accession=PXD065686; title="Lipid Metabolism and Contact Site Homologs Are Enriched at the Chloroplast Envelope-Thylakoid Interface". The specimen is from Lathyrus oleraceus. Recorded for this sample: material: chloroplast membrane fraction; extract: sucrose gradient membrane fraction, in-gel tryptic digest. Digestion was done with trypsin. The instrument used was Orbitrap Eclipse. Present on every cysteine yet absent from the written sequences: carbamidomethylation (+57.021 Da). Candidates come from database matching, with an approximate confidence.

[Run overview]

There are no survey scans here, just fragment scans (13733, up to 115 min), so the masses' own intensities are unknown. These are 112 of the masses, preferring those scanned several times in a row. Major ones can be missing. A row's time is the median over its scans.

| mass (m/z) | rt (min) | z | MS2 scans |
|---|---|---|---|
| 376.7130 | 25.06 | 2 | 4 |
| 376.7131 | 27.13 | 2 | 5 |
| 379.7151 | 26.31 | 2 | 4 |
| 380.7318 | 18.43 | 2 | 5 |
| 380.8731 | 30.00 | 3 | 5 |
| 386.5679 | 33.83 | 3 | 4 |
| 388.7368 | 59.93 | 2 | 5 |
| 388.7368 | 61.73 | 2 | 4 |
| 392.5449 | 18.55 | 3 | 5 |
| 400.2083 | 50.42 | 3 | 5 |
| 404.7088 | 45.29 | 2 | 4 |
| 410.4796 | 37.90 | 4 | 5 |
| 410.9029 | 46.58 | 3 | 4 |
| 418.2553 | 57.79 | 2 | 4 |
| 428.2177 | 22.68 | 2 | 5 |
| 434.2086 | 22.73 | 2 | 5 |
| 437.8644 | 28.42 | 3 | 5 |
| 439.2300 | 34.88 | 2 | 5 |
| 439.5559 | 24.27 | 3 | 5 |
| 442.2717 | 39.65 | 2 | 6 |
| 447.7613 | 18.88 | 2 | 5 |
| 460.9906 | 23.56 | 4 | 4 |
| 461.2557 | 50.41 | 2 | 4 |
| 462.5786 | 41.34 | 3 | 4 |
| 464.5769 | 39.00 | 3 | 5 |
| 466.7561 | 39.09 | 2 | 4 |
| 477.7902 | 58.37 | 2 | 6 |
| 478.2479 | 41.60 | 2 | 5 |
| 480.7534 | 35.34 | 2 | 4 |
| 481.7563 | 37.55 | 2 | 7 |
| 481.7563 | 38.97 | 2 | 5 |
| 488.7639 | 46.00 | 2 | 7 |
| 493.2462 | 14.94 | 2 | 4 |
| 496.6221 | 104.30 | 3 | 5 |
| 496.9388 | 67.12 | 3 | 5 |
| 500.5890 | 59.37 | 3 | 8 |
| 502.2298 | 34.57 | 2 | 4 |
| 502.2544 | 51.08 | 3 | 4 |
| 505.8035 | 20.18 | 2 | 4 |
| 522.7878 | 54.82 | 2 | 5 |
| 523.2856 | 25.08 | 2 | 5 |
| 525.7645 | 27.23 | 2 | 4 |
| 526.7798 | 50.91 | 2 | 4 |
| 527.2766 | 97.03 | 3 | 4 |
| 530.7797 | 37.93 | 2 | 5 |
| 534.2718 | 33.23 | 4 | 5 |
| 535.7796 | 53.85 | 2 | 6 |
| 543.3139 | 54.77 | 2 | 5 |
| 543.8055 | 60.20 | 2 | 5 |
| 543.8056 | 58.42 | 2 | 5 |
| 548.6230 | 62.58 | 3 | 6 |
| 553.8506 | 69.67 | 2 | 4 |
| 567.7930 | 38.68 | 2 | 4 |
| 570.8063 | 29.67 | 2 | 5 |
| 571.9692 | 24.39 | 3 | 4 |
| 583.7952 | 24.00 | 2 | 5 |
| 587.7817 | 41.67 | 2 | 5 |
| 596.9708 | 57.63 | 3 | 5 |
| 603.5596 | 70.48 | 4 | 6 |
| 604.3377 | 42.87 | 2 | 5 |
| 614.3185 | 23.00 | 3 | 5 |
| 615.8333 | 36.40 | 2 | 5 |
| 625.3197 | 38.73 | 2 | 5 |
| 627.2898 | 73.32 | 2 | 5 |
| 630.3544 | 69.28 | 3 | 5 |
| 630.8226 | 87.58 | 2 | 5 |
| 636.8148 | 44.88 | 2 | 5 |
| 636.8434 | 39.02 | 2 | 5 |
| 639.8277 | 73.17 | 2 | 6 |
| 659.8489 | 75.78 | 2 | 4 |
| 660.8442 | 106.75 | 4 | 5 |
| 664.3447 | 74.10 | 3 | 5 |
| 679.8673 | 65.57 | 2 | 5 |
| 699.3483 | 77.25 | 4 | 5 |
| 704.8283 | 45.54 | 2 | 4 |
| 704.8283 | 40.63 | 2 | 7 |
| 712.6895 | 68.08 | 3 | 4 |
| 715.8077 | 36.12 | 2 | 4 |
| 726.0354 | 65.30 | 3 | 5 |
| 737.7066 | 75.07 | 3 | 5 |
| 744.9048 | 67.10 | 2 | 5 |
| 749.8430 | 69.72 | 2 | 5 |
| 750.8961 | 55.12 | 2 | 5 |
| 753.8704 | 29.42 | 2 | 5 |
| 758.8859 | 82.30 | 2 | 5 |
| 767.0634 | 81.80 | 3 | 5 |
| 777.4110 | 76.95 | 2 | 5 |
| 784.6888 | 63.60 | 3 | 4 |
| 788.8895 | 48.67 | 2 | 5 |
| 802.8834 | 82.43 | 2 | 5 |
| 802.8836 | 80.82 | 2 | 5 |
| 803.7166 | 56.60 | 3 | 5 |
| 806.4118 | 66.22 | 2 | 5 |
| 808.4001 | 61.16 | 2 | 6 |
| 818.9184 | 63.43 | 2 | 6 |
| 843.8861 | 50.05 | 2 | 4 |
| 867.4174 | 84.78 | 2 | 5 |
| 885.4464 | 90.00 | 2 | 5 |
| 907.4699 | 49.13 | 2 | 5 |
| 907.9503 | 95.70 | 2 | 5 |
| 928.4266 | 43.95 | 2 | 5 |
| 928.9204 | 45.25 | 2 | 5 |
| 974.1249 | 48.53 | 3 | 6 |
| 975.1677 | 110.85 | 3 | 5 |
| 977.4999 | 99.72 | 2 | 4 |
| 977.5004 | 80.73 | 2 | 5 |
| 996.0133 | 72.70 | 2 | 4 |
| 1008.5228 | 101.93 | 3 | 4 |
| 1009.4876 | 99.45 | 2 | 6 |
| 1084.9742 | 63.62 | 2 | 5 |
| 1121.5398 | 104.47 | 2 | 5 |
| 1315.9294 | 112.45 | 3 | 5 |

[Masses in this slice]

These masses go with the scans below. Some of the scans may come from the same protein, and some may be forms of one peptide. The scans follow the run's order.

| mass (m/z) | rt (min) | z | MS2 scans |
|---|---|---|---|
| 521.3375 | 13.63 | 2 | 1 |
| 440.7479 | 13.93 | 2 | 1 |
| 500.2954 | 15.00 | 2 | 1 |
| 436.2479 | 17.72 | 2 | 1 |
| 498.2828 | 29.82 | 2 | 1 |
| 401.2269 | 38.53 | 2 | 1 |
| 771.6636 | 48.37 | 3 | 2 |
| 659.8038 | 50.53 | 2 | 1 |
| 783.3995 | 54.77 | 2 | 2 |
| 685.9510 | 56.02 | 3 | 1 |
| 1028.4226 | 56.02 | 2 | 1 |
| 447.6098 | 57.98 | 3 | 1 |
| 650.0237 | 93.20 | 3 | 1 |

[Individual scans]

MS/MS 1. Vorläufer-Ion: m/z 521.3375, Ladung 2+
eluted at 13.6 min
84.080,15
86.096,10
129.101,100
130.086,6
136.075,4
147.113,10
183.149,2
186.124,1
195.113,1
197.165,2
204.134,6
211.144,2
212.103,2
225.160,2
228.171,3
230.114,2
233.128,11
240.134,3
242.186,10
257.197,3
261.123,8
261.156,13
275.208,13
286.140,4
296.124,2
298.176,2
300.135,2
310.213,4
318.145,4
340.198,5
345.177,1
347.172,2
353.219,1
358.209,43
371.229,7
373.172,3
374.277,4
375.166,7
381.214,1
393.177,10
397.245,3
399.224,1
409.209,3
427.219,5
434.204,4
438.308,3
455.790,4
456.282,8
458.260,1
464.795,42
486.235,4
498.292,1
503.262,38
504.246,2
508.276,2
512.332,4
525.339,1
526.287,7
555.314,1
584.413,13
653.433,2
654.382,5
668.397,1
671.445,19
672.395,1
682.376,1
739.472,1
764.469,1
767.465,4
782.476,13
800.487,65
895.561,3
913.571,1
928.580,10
Candidate: IKESPLVKK
Probability correct: 99%
Protein: Uncharacterized protein (KIW84_023750, A0A9D5B6W1)
Labelled peaks: y1 +K = 147.113 | y2 +K = 275.208 | y3 +V = 374.277 | y5 +PL = 584.413 | y6 +S = 671.445 | y7 +E = 800.487 | y8 +K = 928.580 | y8++ = 464.795 | b2 +IK = 242.186 | b3 +E = 371.229 | b4 +S = 458.260 | b5 +P = 555.314 | b6 +L = 668.397 | b7 +V = 767.465 | b8 +K = 895.561 | y1-H2O = 129.101 | y1-NH3 = 130.086 | y2-H2O = 257.197 | y6-H2O = 653.433 | y7-H2O = 782.476 | y8-H2O++ = 455.790 | y8-NH3++ = 456.282 | b2-NH3 = 225.160 | b3-H2O = 353.219 | a7 = 739.472 | parent-H2O++ = 512.332 | internal-PL-CO = 183.149 | internal-PL = 211.144 | internal-VK = 228.171 | internal-SPL = 298.176 | internal-PLV = 310.213 | internal-KES = 345.177 | internal-SPLV = 397.245 | internal-ESPL = 427.219 | internal-PLVK = 438.308 | immonium K-NH3 = 84.080 | immonium L/I = 86.096

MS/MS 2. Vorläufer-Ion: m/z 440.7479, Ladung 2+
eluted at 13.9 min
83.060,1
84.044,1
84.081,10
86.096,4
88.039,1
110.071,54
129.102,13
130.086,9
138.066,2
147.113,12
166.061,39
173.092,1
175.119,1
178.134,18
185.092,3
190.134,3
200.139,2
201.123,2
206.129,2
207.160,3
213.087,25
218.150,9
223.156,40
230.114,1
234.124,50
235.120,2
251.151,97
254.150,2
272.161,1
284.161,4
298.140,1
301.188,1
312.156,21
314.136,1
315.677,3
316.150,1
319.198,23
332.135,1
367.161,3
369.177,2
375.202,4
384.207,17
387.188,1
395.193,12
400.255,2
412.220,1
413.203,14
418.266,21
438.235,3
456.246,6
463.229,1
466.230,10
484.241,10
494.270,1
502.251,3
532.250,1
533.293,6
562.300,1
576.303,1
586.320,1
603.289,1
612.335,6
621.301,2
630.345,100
Candidate: LHPDVTAK
Probability correct: 99%
Protein: Large ribosomal subunit protein bL9c (RPL9, P11894)
Labelled peaks: y1 +K = 147.113 | y2 +A = 218.150 | y3 +T = 319.198 | y4 +V = 418.266 | y5 +D = 533.293 | y6 +P = 630.345 | y6++ = 315.677 | y7++ +H = 384.207 | b2 +LH = 251.151 | b4 +PD = 463.229 | b5 +V = 562.300 | y1-H2O = 129.102 | y1-NH3 = 130.086 | y2-H2O = 200.139 | y2-NH3 = 201.123 | y3-H2O = 301.188 | y4-H2O = 400.255 | y6-H2O = 612.335 | y7-H2O++ = 375.202 | a2 = 223.156 | internal-TA = 173.092 | internal-PD-CO = 185.092 | internal-PD = 213.087 | internal-HP = 235.120 | internal-VTA-H2O = 254.150 | internal-VTA = 272.161 | internal-DVT-H2O = 298.140 | internal-PDV = 312.156 | internal-DVT = 316.150 | internal-DVTA = 387.188 | internal-PDVT = 413.203 | internal-PDVTA = 484.241 | immonium K-NH3 = 84.081 | immonium L/I = 86.096 | immonium D = 88.039 | immonium H = 110.071

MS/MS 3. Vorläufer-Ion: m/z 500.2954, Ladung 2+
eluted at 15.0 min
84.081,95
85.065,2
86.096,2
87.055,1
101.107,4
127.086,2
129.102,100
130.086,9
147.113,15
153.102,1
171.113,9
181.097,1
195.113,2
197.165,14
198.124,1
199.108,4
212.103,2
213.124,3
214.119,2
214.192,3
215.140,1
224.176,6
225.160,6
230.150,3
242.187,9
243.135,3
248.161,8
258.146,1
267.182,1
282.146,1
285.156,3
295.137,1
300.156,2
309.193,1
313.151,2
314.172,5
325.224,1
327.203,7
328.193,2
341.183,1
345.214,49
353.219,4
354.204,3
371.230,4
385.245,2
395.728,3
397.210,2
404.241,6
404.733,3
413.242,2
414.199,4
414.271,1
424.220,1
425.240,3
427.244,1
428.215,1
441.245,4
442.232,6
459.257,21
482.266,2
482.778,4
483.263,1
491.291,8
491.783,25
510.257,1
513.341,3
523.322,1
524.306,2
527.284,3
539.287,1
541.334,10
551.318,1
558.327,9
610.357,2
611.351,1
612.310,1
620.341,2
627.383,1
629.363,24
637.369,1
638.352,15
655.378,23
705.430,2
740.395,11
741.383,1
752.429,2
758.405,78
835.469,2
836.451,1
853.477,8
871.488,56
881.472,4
Candidate: KLEAVNPTK
Probability correct: 99%
Protein: Plastid-lipid-associated protein 4 (KIW84_015819, A0A9D5BRU4)
Labelled peaks: y1 +K = 147.113 | y2 +T = 248.161 | y3 +P = 345.214 | y4 +N = 459.257 | y5 +V = 558.327 | y6 +A = 629.363 | y7 +E = 758.405 | y8 +L = 871.488 | b2 +KL = 242.187 | b3 +E = 371.230 | b5 +AV = 541.334 | b6 +N = 655.378 | b6++ = 328.193 | b7 +P = 752.429 | b8 +T = 853.477 | b8++ = 427.244 | y1-H2O = 129.102 | y1-NH3 = 130.086 | y2-H2O = 230.150 | y3-H2O = 327.203 | y4-H2O = 441.245 | y4-NH3 = 442.232 | y6-H2O = 611.351 | y7-H2O = 740.395 | y7-NH3 = 741.383 | b2-H2O = 224.176 | b2-NH3 = 225.160 | b3-H2O = 353.219 | b3-NH3 = 354.204 | b4-NH3 = 425.240 | b4-NH3++ = 213.124 | b5-H2O = 523.322 | b5-NH3 = 524.306 | b6-H2O = 637.369 | b6-NH3 = 638.352 | b8-H2O = 835.469 | b8-NH3 = 836.451 | a1 = 101.107 | a2 = 214.192 | a5 = 513.341 | a6 = 627.383 | parent-H2O++ = 491.291 | parent-NH3++ = 491.783 | internal-AV = 171.113 | internal-PT-H2O = 181.097 | internal-PT = 199.108 | internal-NP = 212.103 | internal-VN = 214.119 | internal-LE-CO = 215.140 | internal-LE = 243.135 | internal-EAV-H2O = 282.146 | internal-AVN = 285.156 | internal-EAV = 300.156 | internal-NPT = 313.151 | internal-LEA = 314.172 | internal-LEAV = 413.242 | internal-EAVN = 414.199 | immonium K-NH3 = 84.081 | immonium L/I = 86.096 | immonium N = 87.055

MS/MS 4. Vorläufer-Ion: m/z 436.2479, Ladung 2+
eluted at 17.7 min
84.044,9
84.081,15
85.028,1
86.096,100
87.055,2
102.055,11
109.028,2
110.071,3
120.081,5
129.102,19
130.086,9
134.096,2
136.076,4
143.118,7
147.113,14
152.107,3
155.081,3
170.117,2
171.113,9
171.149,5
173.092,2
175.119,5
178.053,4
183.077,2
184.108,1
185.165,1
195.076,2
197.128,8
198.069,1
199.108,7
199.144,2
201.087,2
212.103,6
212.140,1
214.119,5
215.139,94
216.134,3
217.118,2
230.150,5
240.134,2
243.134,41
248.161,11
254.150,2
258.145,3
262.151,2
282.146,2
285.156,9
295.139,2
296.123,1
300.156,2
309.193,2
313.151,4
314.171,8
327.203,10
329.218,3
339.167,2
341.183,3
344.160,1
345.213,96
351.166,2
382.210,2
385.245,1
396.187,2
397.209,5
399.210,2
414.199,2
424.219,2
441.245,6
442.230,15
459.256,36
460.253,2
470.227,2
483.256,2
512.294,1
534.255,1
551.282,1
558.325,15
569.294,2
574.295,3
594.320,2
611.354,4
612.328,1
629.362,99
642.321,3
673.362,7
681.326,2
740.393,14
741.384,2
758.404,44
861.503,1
Compared with scan 3, the neutral mass is about 128.09 Da lighter. The peaks in common include that scan's y1, y2, y3, y4, y5, y6 and y7. Shifted by that mass: scan 3's b3 to 243.134 (b2 here).
Candidate: LEAVNPTK
Probability correct: 99%
Protein: Plastid-lipid-associated protein 4 (KIW84_015819, A0A9D5BRU4)
Labelled peaks: y1 +K = 147.113 | y2 +T = 248.161 | y3 +P = 345.213 | y4 +N = 459.256 | y5 +V = 558.325 | y6 +A = 629.362 | y7 +E = 758.404 | b2 +LE = 243.134 | b3 +A = 314.171 | y1-H2O = 129.102 | y1-NH3 = 130.086 | y2-H2O = 230.150 | y3-H2O = 327.203 | y4-H2O = 441.245 | y4-NH3 = 442.230 | y6-H2O = 611.354 | y7-H2O = 740.393 | y7-NH3 = 741.384 | a2 = 215.139 | internal-AV-CO = 143.118 | internal-AV = 171.113 | internal-EA-CO = 173.092 | internal-EA-H2O = 183.077 | internal-NP-CO = 184.108 | internal-PT = 199.108 | internal-EA = 201.087 | internal-NP = 212.103 | internal-VN = 214.119 | internal-EAV-H2O = 282.146 | internal-AVN = 285.156 | internal-NPT-H2O = 295.139 | internal-EAV = 300.156 | internal-NPT = 313.151 | internal-AVNP = 382.210 | internal-EAVN = 414.199 | immonium E-H2O = 84.044 | immonium K-NH3 = 84.081 | immonium L/I = 86.096 | immonium N = 87.055 | immonium E = 102.055

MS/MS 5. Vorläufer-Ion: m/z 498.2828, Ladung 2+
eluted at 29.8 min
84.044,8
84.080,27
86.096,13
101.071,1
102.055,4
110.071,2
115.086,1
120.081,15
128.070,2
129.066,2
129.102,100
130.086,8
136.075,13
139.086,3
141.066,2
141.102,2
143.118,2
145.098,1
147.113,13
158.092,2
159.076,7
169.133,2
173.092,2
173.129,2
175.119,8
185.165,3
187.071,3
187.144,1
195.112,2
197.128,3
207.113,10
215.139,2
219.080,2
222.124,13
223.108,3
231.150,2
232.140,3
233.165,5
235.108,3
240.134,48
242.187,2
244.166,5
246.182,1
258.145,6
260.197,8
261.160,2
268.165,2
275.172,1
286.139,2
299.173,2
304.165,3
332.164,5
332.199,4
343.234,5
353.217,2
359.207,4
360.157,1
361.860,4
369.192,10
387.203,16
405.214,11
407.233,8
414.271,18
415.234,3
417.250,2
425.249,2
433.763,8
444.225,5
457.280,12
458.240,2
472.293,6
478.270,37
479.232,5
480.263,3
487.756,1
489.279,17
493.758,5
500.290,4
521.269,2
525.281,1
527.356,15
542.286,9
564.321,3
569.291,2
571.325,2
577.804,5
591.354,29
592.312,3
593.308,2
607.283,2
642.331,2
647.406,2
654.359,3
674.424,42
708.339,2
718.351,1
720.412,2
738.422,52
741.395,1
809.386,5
Candidate: EKFIAM[Oxidation]LK
Probability correct: 99%
Protein: Uncharacterized protein (KIW84_023750, A0A9D5B6W1)
Labelled peaks: y1 +K = 147.113 | y2 +L = 260.197 | y3 +M[Oxidation] = 407.233 | y4 +A = 478.270 | y5 +I = 591.354 | y6 +F = 738.422 | y7++ +K = 433.763 | b2 +EK = 258.145 | b3 +F = 405.214 | y1-H2O = 129.102 | y1-NH3 = 130.086 | y2-H2O = 242.187 | y3-CH4SO = 343.234 | y4-CH4SO = 414.271 | y5-CH4SO = 527.356 | y6-CH4SO = 674.424 | y7-NH3++ = 425.249 | b2-H2O = 240.134 | b3-H2O = 387.203 | b4-H2O = 500.290 | b5-H2O = 571.325 | a1 = 102.055 | parent-H2O++ = 489.279 | internal-IAM[Oxidation] = 332.164 | internal-FIA = 332.199 | internal-FIAM[Oxidation] = 479.232 | immonium E-H2O = 84.044 | immonium K-NH3 = 84.080 | immonium L/I = 86.096 | immonium F = 120.081

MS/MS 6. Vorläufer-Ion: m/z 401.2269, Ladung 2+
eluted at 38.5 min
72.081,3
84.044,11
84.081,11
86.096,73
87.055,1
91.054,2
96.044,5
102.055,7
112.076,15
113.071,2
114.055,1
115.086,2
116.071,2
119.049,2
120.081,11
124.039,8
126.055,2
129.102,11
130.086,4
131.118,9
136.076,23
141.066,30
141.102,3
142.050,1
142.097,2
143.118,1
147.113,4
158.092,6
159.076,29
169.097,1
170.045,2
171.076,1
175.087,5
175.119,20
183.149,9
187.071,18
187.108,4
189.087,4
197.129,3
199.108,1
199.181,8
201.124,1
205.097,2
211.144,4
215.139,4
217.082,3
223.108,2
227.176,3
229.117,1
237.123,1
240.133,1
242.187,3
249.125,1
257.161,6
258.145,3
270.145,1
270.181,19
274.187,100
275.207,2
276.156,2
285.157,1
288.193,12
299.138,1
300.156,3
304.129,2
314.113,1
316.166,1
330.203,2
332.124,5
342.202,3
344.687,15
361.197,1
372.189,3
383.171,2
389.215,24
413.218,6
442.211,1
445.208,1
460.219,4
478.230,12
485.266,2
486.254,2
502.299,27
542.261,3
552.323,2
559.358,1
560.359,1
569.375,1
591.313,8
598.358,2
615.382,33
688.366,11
Candidate: GELLDVR
Probability correct: 95%
Protein: Large ribosomal subunit protein bL9c (RPL9, P11894)
Labelled peaks: y1 +R = 175.119 | y2 +V = 274.187 | y3 +D = 389.215 | y4 +L = 502.299 | y5 +L = 615.382 | b2 +GE = 187.071 | b3 +L = 300.156 | y1-NH3 = 158.092 | y2-NH3 = 257.161 | y3-NH3 = 372.189 | y5-NH3 = 598.358 | a2 = 159.076 | internal-LL-CO = 199.181 | internal-LD-CO = 201.124 | internal-LL = 227.176 | internal-LD = 229.117 | internal-LLD = 342.202 | immonium V = 72.081 | immonium E-H2O = 84.044 | immonium L/I = 86.096 | immonium E = 102.055

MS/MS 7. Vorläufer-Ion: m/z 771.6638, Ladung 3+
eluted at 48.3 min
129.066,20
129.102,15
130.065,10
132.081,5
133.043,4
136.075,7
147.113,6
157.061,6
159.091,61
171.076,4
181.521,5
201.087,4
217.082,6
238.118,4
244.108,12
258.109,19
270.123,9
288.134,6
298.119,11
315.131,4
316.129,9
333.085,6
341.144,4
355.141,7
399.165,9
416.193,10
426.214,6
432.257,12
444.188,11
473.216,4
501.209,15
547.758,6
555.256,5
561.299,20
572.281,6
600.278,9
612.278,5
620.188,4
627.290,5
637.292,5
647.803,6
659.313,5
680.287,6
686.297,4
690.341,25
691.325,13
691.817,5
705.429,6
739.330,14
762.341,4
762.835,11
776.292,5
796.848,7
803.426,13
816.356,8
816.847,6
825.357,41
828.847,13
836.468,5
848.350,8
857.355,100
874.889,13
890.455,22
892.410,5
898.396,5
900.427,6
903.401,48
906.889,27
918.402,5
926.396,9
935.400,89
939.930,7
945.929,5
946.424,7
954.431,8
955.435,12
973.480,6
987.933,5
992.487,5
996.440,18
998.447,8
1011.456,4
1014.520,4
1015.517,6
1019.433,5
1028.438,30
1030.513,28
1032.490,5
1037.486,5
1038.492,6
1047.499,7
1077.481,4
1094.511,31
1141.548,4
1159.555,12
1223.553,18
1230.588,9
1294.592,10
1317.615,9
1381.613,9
Candidate: GAEWGVGDCSAEGM[Oxidation]SIEEREK
Probability correct: 99%
Protein: Uncharacterized protein (KIW84_023750, A0A9D5B6W1)
Labelled peaks: y1 +K = 147.113 | y3 +RE = 432.257 | y4 +E = 561.299 | y5 +E = 690.341 | y6 +I = 803.426 | y7 +S = 890.455 | y8 +M[Oxidation] = 1037.486 | y9 +G = 1094.511 | y9++ = 547.758 | y10 +E = 1223.553 | y10++ = 612.278 | y11 +A = 1294.592 | y11++ = 647.803 | y12 +S = 1381.613 | y12++ = 691.325 | y14++ +DC = 828.847 | y15++ +G = 857.355 | y16++ +V = 906.889 | y17++ +G = 935.400 | y18++ +W = 1028.438 | b2 +GA = 129.066 | b3 +E = 258.109 | b4 +W = 444.188 | b5 +G = 501.209 | b6 +V = 600.278 | y1-H2O = 129.102 | y9-CH4SO = 1030.513 | y9-NH3 = 1077.481 | y10-CH4SO = 1159.555 | y11-CH4SO = 1230.588 | y12-CH4SO++ = 659.313 | y14-CH4SO++ = 796.848 | y15-CH4SO++ = 825.357 | y15-H2O++ = 848.350 | y16-CH4SO++ = 874.889 | y17-CH4SO++ = 903.401 | y17-H2O++ = 926.396 | y18-CH4SO++ = 996.440 | a4 = 416.193 | a5 = 473.216 | a6 = 572.281 | internal-AE = 201.087 | internal-WG = 244.108 | internal-EW-CO = 288.134 | internal-EW-H2O = 298.119 | internal-EW = 316.129 | internal-GDC = 333.085 | immonium C(cam) = 133.043 | immonium W = 159.091 | y8 13C = 1038.492

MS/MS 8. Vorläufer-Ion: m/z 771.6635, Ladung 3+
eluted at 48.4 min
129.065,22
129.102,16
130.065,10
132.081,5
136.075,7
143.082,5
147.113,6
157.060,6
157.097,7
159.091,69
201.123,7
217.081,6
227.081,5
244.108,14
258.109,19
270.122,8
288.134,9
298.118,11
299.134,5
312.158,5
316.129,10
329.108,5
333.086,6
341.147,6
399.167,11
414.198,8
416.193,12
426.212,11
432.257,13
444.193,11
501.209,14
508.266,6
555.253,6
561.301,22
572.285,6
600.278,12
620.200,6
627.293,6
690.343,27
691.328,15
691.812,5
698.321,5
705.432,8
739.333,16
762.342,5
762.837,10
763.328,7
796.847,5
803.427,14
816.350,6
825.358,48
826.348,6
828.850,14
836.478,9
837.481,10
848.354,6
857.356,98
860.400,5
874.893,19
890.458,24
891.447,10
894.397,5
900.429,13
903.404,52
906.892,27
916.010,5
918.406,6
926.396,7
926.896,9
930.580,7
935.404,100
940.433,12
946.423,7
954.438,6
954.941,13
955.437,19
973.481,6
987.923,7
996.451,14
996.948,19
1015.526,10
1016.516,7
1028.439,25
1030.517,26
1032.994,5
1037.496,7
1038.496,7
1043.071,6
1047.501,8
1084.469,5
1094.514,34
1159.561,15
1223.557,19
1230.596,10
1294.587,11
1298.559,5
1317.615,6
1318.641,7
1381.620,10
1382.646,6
The same precursor as scan 7 and at about the same time. Recurring here: scan 7's y10, y11, y12, y14++, y15++, y16++, y17++ and y18++.
Candidate: GAEWGVGDCSAEGM[Oxidation]SIEEREK
Probability correct: 99%
Protein: Uncharacterized protein (KIW84_023750, A0A9D5B6W1)
Labelled peaks: y1 +K = 147.113 | y3 +RE = 432.257 | y4 +E = 561.301 | y5 +E = 690.343 | y6 +I = 803.427 | y7 +S = 890.458 | y8 +M[Oxidation] = 1037.496 | y9 +G = 1094.514 | y10 +E = 1223.557 | y11 +A = 1294.587 | y12 +S = 1381.620 | y14++ +DC = 828.850 | y15++ +G = 857.356 | y16++ +V = 906.892 | y17++ +G = 935.404 | y18++ +W = 1028.439 | b2 +GA = 129.065 | b3 +E = 258.109 | b4 +W = 444.193 | b5 +G = 501.209 | b6 +V = 600.278 | y1-H2O = 129.102 | y9-CH4SO = 1030.517 | y10-CH4SO = 1159.561 | y11-CH4SO = 1230.596 | y14-CH4SO++ = 796.847 | y15-CH4SO++ = 825.358 | y15-H2O++ = 848.354 | y16-CH4SO++ = 874.893 | y17-CH4SO++ = 903.404 | y17-H2O++ = 926.396 | y17-NH3++ = 926.896 | a4 = 416.193 | a6 = 572.285 | internal-GV = 157.097 | internal-SI = 201.123 | internal-WG = 244.108 | internal-EW-CO = 288.134 | internal-EW-H2O = 298.118 | internal-EW = 316.129 | internal-GDC = 333.086 | immonium W = 159.091 | y8 13C = 1038.496

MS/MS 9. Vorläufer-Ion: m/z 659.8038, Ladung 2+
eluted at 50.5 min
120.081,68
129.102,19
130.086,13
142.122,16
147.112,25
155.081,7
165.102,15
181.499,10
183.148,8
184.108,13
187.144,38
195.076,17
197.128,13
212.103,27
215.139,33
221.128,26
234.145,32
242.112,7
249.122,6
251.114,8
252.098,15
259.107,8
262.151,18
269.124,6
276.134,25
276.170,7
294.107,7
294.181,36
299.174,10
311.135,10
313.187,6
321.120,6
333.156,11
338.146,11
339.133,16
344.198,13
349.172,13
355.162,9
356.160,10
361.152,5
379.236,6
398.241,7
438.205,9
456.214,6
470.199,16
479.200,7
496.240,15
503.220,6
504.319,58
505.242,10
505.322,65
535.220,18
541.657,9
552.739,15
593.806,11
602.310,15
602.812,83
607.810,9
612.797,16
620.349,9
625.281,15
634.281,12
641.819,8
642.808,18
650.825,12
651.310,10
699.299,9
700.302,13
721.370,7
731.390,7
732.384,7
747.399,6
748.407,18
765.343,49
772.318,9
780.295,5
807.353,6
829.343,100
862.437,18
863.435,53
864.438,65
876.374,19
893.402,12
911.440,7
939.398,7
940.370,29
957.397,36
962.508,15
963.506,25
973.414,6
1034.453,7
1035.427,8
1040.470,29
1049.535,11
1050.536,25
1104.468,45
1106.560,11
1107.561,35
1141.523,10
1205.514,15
Candidate: ITFQGM[Oxidation]EFDSK
Probability correct: 99%
Protein: Protein TRIGALACTOSYLDIACYLGLYCEROL 5, chloroplastic (KIW84_051389, A0A9D4WJW9)
Labelled peaks: y1 +K = 147.112 | y2 +S = 234.145 | y3 +D = 349.172 | y4 +F = 496.240 | y5 +E = 625.281 | y6 +M[Oxidation] = 772.318 | y7 +G = 829.343 | y8 +Q = 957.397 | y8++ = 479.200 | y9 +F = 1104.468 | y9++ = 552.739 | y10 +T = 1205.514 | b2 +IT = 215.139 | y1-H2O = 129.102 | y1-NH3 = 130.086 | y7-CH4SO = 765.343 | y8-CH4SO = 893.402 | y8-NH3 = 940.370 | y8-H2O++ = 470.199 | y9-CH4SO = 1040.470 | y10-CH4SO = 1141.523 | b2-H2O = 197.128 | b3-H2O = 344.198 | a2 = 187.144 | internal-FQG = 333.156 | immonium F = 120.081

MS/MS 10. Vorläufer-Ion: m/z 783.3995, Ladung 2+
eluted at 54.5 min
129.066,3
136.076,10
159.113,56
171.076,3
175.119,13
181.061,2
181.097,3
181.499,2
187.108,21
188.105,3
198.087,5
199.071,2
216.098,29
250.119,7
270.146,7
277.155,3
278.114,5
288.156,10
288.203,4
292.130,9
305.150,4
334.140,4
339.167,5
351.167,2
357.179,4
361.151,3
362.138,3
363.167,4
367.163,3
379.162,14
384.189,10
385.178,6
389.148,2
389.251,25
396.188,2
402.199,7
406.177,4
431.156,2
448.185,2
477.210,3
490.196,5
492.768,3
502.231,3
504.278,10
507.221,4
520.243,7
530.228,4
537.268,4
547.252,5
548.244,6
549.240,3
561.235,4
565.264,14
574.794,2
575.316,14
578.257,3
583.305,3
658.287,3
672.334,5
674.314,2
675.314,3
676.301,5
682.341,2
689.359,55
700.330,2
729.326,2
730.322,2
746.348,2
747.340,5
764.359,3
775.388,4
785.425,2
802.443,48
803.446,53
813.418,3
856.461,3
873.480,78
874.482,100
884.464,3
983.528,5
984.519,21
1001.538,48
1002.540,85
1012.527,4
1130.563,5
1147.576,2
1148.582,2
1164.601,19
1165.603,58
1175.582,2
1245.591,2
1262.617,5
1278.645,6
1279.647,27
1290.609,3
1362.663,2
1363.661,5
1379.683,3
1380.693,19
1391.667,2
Candidate: SVTNYQAINADTLR
Probability correct: 99%
Protein: Plastid-lipid-associated protein 4 (KIW84_015819, A0A9D5BRU4)
Labelled peaks: y1 +R = 175.119 | y2 +L = 288.203 | y3 +T = 389.251 | y4 +D = 504.278 | y5 +A = 575.316 | y6 +N = 689.359 | y7 +I = 802.443 | y8 +A = 873.480 | y9 +Q = 1001.538 | y10 +Y = 1164.601 | y11 +N = 1278.645 | y12 +T = 1379.683 | b2 +SV = 187.108 | b3 +T = 288.156 | b4 +N = 402.199 | b5 +Y = 565.264 | b7 +QA = 764.359 | y6-NH3 = 672.334 | y8-NH3 = 856.461 | y9-H2O = 983.528 | y9-NH3 = 984.519 | y10-NH3 = 1147.576 | y12-NH3 = 1362.663 | b3-H2O = 270.146 | b4-H2O = 384.189 | b5-H2O = 547.252 | b6-H2O = 675.314 | b6-NH3 = 676.301 | b7-H2O = 746.348 | a2 = 159.113 | a5 = 537.268 | internal-TN-CO = 188.105 | internal-TN-H2O = 198.087 | internal-TN = 216.098 | internal-NY-CO = 250.119 | internal-NY = 278.114 | internal-YQ = 292.130 | internal-TNY-H2O = 361.151 | internal-YQA = 363.167 | internal-TNY = 379.162 | internal-NYQA = 477.210 | internal-TNYQ = 507.221 | immonium Y = 136.076 | y10-NH3 13C = 1148.582

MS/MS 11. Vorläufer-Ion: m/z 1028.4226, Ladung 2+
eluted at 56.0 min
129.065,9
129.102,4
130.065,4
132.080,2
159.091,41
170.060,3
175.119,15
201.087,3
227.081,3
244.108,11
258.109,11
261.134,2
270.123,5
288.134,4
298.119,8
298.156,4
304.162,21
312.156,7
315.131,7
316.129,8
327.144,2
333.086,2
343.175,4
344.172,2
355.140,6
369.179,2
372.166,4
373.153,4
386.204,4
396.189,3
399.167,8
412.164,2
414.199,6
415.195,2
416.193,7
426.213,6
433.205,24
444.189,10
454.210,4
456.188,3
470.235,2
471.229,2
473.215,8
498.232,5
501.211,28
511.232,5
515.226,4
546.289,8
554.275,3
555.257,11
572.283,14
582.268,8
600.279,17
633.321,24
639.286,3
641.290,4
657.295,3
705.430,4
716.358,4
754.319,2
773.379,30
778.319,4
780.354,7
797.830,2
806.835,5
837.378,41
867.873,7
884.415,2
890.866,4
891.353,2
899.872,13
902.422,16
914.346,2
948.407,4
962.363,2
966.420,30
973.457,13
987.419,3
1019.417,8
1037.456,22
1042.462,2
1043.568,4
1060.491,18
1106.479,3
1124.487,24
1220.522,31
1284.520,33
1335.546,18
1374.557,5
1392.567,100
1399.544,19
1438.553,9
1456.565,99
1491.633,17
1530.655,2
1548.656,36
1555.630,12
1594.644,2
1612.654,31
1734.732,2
Relative to scan 8, this peptide measures about 257.14 Da lighter. Recurring here: that scan's b2, b3, b4, b5 and b6. Moved by the same mass: scan 8's y3 to 175.119 (y1 here), y4 to 304.162 (y2 here), y5 to 433.205 (y3 here), y6 to 546.289 (y4 here), y7 to 633.321 (y5 here).
Candidate: GAEWGVGDCSAEGM[Oxidation]SIEER
Probability correct: 99%
Protein: Uncharacterized protein (KIW84_023750, A0A9D5B6W1)
Labelled peaks: y1 +R = 175.119 | y2 +E = 304.162 | y3 +E = 433.205 | y4 +I = 546.289 | y5 +S = 633.321 | y6 +M[Oxidation] = 780.354 | y7 +G = 837.378 | y8 +E = 966.420 | y9 +A = 1037.456 | y10 +S = 1124.487 | y11 +C = 1284.520 | y12 +D = 1399.544 | y13 +G = 1456.565 | y14 +V = 1555.630 | y14++ = 778.319 | y15 +G = 1612.654 | y15++ = 806.835 | y16++ +W = 899.872 | b2 +GA = 129.065 | b3 +E = 258.109 | b4 +W = 444.189 | b5 +G = 501.211 | b6 +V = 600.279 | b7 +G = 657.295 | y3-H2O = 415.195 | y6-CH4SO = 716.358 | y7-CH4SO = 773.379 | y8-CH4SO = 902.422 | y8-H2O = 948.407 | y9-CH4SO = 973.457 | y10-CH4SO = 1060.491 | y10-H2O = 1106.479 | y11-CH4SO = 1220.522 | y12-CH4SO = 1335.546 | y13-CH4SO = 1392.567 | y13-H2O = 1438.553 | y14-CH4SO = 1491.633 | y15-CH4SO = 1548.656 | y15-H2O = 1594.644 | y15-H2O++ = 797.830 | y16-CH4SO = 1734.732 | y16-CH4SO++ = 867.873 | y16-H2O++ = 890.866 | y16-NH3++ = 891.353 | b6-H2O = 582.268 | b7-H2O = 639.286 | b8-H2O = 754.319 | b9-H2O = 914.346 | a4 = 416.193 | a5 = 473.215 | a6 = 572.283 | parent-H2O++ = 1019.417 | internal-AE = 201.087 | internal-WG = 244.108 | internal-EW-CO = 288.134 | internal-EW-H2O = 298.119 | internal-EW = 316.129 | internal-GDC = 333.086 | internal-WGV = 343.175 | internal-EWG-H2O = 355.140 | internal-EWG = 373.153 | immonium W = 159.091

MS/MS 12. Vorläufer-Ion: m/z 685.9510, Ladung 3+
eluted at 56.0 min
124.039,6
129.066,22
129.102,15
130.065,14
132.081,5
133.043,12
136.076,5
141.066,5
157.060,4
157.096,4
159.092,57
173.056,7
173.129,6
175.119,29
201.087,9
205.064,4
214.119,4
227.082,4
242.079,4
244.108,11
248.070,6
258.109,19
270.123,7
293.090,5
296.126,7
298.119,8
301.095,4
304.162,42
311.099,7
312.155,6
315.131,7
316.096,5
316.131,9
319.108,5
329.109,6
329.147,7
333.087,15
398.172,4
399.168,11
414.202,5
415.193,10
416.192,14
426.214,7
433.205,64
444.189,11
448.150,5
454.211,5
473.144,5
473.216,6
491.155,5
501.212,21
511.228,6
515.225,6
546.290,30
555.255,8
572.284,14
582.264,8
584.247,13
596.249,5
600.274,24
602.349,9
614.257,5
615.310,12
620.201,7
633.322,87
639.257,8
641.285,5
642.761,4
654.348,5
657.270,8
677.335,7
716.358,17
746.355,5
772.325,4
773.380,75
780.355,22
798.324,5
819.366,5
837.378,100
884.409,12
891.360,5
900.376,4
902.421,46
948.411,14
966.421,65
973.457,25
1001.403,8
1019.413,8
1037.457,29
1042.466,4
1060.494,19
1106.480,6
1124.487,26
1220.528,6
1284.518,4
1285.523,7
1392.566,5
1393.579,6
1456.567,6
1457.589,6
The same neutral mass as scan 11, at another charge and at about the same time. Shared peaks include scan 11's y5, y6, y7, y8, y9, y10, y11 and y13.
Candidate: GAEWGVGDCSAEGM[Oxidation]SIEER
Probability correct: 99%
Protein: Uncharacterized protein (KIW84_023750, A0A9D5B6W1)
Labelled peaks: y1 +R = 175.119 | y2 +E = 304.162 | y3 +E = 433.205 | y4 +I = 546.290 | y5 +S = 633.322 | y6 +M[Oxidation] = 780.355 | y7 +G = 837.378 | y8 +E = 966.421 | y9 +A = 1037.457 | y10 +S = 1124.487 | y11 +C = 1284.518 | y11++ = 642.761 | y13 +GD = 1456.567 | b2 +GA = 129.066 | b3 +E = 258.109 | b4 +W = 444.189 | b5 +G = 501.212 | b6 +V = 600.274 | b8 +GD = 772.325 | y3-H2O = 415.193 | y5-H2O = 615.310 | y6-CH4SO = 716.358 | y7-CH4SO = 773.380 | y7-H2O = 819.366 | y8-CH4SO = 902.421 | y8-H2O = 948.411 | y9-CH4SO = 973.457 | y10-CH4SO = 1060.494 | y10-H2O = 1106.480 | y11-CH4SO = 1220.528 | y13-CH4SO = 1392.566 | y15-NH3++ = 798.324 | y16-NH3++ = 891.360 | b6-H2O = 582.264 | a4 = 416.192 | a5 = 473.216 | a6 = 572.284 | internal-GV-CO = 129.102 | internal-GV = 157.096 | internal-GD = 173.056 | internal-AE = 201.087 | internal-GM[Oxidation] = 205.064 | internal-GVG = 214.119 | internal-WG = 244.108 | internal-CS = 248.070 | internal-EW-H2O = 298.119 | internal-CSA-H2O = 301.095 | internal-EW = 316.131 | internal-CSA = 319.108 | internal-GVGD = 329.147 | internal-GDC = 333.087 | internal-CSAE = 448.150 | immonium C(cam) = 133.043 | immonium W = 159.092 | y11 13C = 1285.523 | y13-CH4SO 13C = 1393.579

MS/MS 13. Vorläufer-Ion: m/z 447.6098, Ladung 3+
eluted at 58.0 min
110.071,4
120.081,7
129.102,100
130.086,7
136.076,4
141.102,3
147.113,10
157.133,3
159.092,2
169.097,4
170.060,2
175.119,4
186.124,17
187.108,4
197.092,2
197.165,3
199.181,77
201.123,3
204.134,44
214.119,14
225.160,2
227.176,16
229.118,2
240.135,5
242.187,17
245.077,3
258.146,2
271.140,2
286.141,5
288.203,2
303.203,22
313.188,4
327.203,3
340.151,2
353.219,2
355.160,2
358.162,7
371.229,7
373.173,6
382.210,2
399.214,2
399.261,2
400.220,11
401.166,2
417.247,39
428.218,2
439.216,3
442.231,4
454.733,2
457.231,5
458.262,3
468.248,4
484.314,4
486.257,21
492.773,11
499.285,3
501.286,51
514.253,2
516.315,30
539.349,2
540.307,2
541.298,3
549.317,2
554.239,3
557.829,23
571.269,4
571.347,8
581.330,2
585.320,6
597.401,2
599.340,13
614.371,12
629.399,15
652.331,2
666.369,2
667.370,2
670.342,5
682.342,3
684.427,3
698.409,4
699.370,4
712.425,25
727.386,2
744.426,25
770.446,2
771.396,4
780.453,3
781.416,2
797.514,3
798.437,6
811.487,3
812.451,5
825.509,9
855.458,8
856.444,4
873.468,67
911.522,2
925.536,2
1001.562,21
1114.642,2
Candidate: IILKEDIVNVGK
Probability correct: 99%
Protein: Large ribosomal subunit protein bL9c (RPL9, P11894)
Labelled peaks: y1 +K = 147.113 | y2 +G = 204.134 | y3 +V = 303.203 | y4 +N = 417.247 | y5 +V = 516.315 | y6 +I = 629.399 | y7 +D = 744.426 | y8 +E = 873.468 | y9 +K = 1001.562 | y9++ = 501.286 | y10 +L = 1114.642 | y10++ = 557.829 | y11++ +I = 614.371 | b2 +II = 227.176 | b5 +LKE = 597.401 | b6 +D = 712.425 | b7 +I = 825.509 | y1-H2O = 129.102 | y1-NH3 = 130.086 | y2-H2O = 186.124 | y2-NH3 = 187.108 | y4-NH3 = 400.220 | y5-NH3 = 499.285 | y8-H2O = 855.458 | y8-NH3 = 856.444 | y9-NH3++ = 492.773 | y10-NH3++ = 549.317 | a2 = 199.181 | a6 = 684.427 | a7 = 797.514 | internal-DI-CO = 201.123 | internal-VN = 214.119 | internal-DI = 229.118 | internal-KE-H2O = 240.135 | internal-LK = 242.187 | internal-ED = 245.077 | internal-KE = 258.146 | internal-NVG = 271.140 | internal-VNV = 313.188 | internal-IVN = 327.203 | internal-EDI-H2O = 340.151 | internal-LKE-H2O = 353.219 | internal-KED-H2O = 355.160 | internal-EDI = 358.162 | internal-LKE = 371.229 | internal-KED = 373.173 | internal-DIVN = 442.231 | internal-EDIV = 457.231 | internal-ILKE = 484.314 | internal-LKED = 486.257

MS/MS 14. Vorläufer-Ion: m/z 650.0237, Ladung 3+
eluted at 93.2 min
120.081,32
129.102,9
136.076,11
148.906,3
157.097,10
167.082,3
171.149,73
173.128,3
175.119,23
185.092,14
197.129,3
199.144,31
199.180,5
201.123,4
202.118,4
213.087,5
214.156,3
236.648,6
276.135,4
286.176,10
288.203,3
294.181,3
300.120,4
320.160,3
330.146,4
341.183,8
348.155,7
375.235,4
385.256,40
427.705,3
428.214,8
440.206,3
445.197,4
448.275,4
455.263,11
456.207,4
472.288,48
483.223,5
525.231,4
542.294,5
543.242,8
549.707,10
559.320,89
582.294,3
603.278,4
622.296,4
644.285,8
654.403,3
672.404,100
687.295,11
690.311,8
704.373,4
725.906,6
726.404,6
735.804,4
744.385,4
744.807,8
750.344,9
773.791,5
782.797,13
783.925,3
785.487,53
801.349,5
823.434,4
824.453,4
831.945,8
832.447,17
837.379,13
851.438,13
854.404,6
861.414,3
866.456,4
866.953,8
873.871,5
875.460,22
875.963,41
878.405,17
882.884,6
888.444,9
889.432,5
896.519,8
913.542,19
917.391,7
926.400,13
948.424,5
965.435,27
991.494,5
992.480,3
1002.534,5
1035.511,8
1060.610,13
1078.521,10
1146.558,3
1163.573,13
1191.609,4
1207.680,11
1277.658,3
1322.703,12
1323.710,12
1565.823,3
Candidate: VVSPDKDFFQILSPSLR
Probability correct: 99%
Protein: 5'-3' exonuclease domain-containing protein (KIW84_073122, A0A9D4ZYI5)
Labelled peaks: y1 +R = 175.119 | y2 +L = 288.203 | y3 +S = 375.235 | y4 +P = 472.288 | y4++ = 236.648 | y5 +S = 559.320 | y6 +L = 672.404 | y7 +I = 785.487 | y8 +Q = 913.542 | y9 +F = 1060.610 | y10 +F = 1207.680 | y11 +D = 1322.703 | y12++ +K = 725.906 | y13 +D = 1565.823 | y14++ +P = 831.945 | y15++ +S = 875.460 | b2 +VV = 199.144 | b3 +S = 286.176 | b8 = 888.444 | b9 +F = 1035.511 | b10 +Q = 1163.573 | b10++ = 582.294 | y4-NH3 = 455.263 | y5-NH3 = 542.294 | y8-NH3 = 896.519 | y8-H2O++ = 448.275 | y14-NH3++ = 823.434 | y15-H2O++ = 866.456 | y15-NH3++ = 866.953 | a2 = 171.149 | internal-SP-CO = 157.097 | internal-SP-H2O = 167.082 | internal-LS-CO = 173.128 | internal-SP = 185.092 | internal-LS = 201.123 | internal-PD = 213.087 | internal-FQ = 276.135 | internal-SPD = 300.120 | internal-PDK = 341.183 | internal-SPDK = 428.214 | internal-PDKD = 456.207 | internal-PDKDF = 603.278 | internal-PDKDFF = 750.344 | immonium F = 120.081 | y12++ 13C = 726.404 | y15++ 13C = 875.963 | y11 13C = 1323.710

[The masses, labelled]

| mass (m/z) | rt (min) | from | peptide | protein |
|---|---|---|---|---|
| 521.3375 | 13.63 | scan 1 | IKESPLVKK | Uncharacterized protein (A0A9D5B6W1) |
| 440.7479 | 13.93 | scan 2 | LHPDVTAK | RPL9 |
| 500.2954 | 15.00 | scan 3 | KLEAVNPTK | Plastid-lipid-associated protein 4 (A0A9D5BRU4) |
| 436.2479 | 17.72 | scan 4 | LEAVNPTK | Plastid-lipid-associated protein 4 (A0A9D5BRU4) |
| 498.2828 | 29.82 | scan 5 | EKFIAM[Oxidation]LK | Uncharacterized protein (A0A9D5B6W1) |
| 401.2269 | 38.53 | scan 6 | GELLDVR | RPL9 |
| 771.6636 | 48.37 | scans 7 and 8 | GAEWGVGDCSAEGM[Oxidation]SIEEREK | Uncharacterized protein (A0A9D5B6W1) |
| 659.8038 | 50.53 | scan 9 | ITFQGM[Oxidation]EFDSK | Protein TRIGALACTOSYLDIACYLGLYCEROL 5, chloroplastic (A0A9D4WJW9) |
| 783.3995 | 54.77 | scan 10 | SVTNYQAINADTLR | Plastid-lipid-associated protein 4 (A0A9D5BRU4) |
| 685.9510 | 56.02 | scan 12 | GAEWGVGDCSAEGM[Oxidation]SIEER | Uncharacterized protein (A0A9D5B6W1) |
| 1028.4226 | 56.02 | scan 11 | GAEWGVGDCSAEGM[Oxidation]SIEER | Uncharacterized protein (A0A9D5B6W1) |
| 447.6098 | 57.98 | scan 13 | IILKEDIVNVGK | RPL9 |
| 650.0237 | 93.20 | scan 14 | VVSPDKDFFQILSPSLR | 5'-3' exonuclease domain-containing protein (A0A9D4ZYI5) |

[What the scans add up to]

- Scans 1, 5, 7, 8, 11 and 12: 4 peptides of Uncharacterized protein (KIW84_023750, A0A9D5B6W1). These scans cover residues 112-120 and 144-170 of its 176 residues.
- Scans 2, 6 and 13: 3 peptides of Large ribosomal subunit protein bL9c (RPL9, P11894). These scans cover residues 49-60, 62-68 and 179-186 of its 194 residues.
- Scans 3, 4 and 10: 3 peptides of Plastid-lipid-associated protein 4 (KIW84_015819, A0A9D5BRU4). These scans cover residues 108-116 and 149-162 of its 245 residues.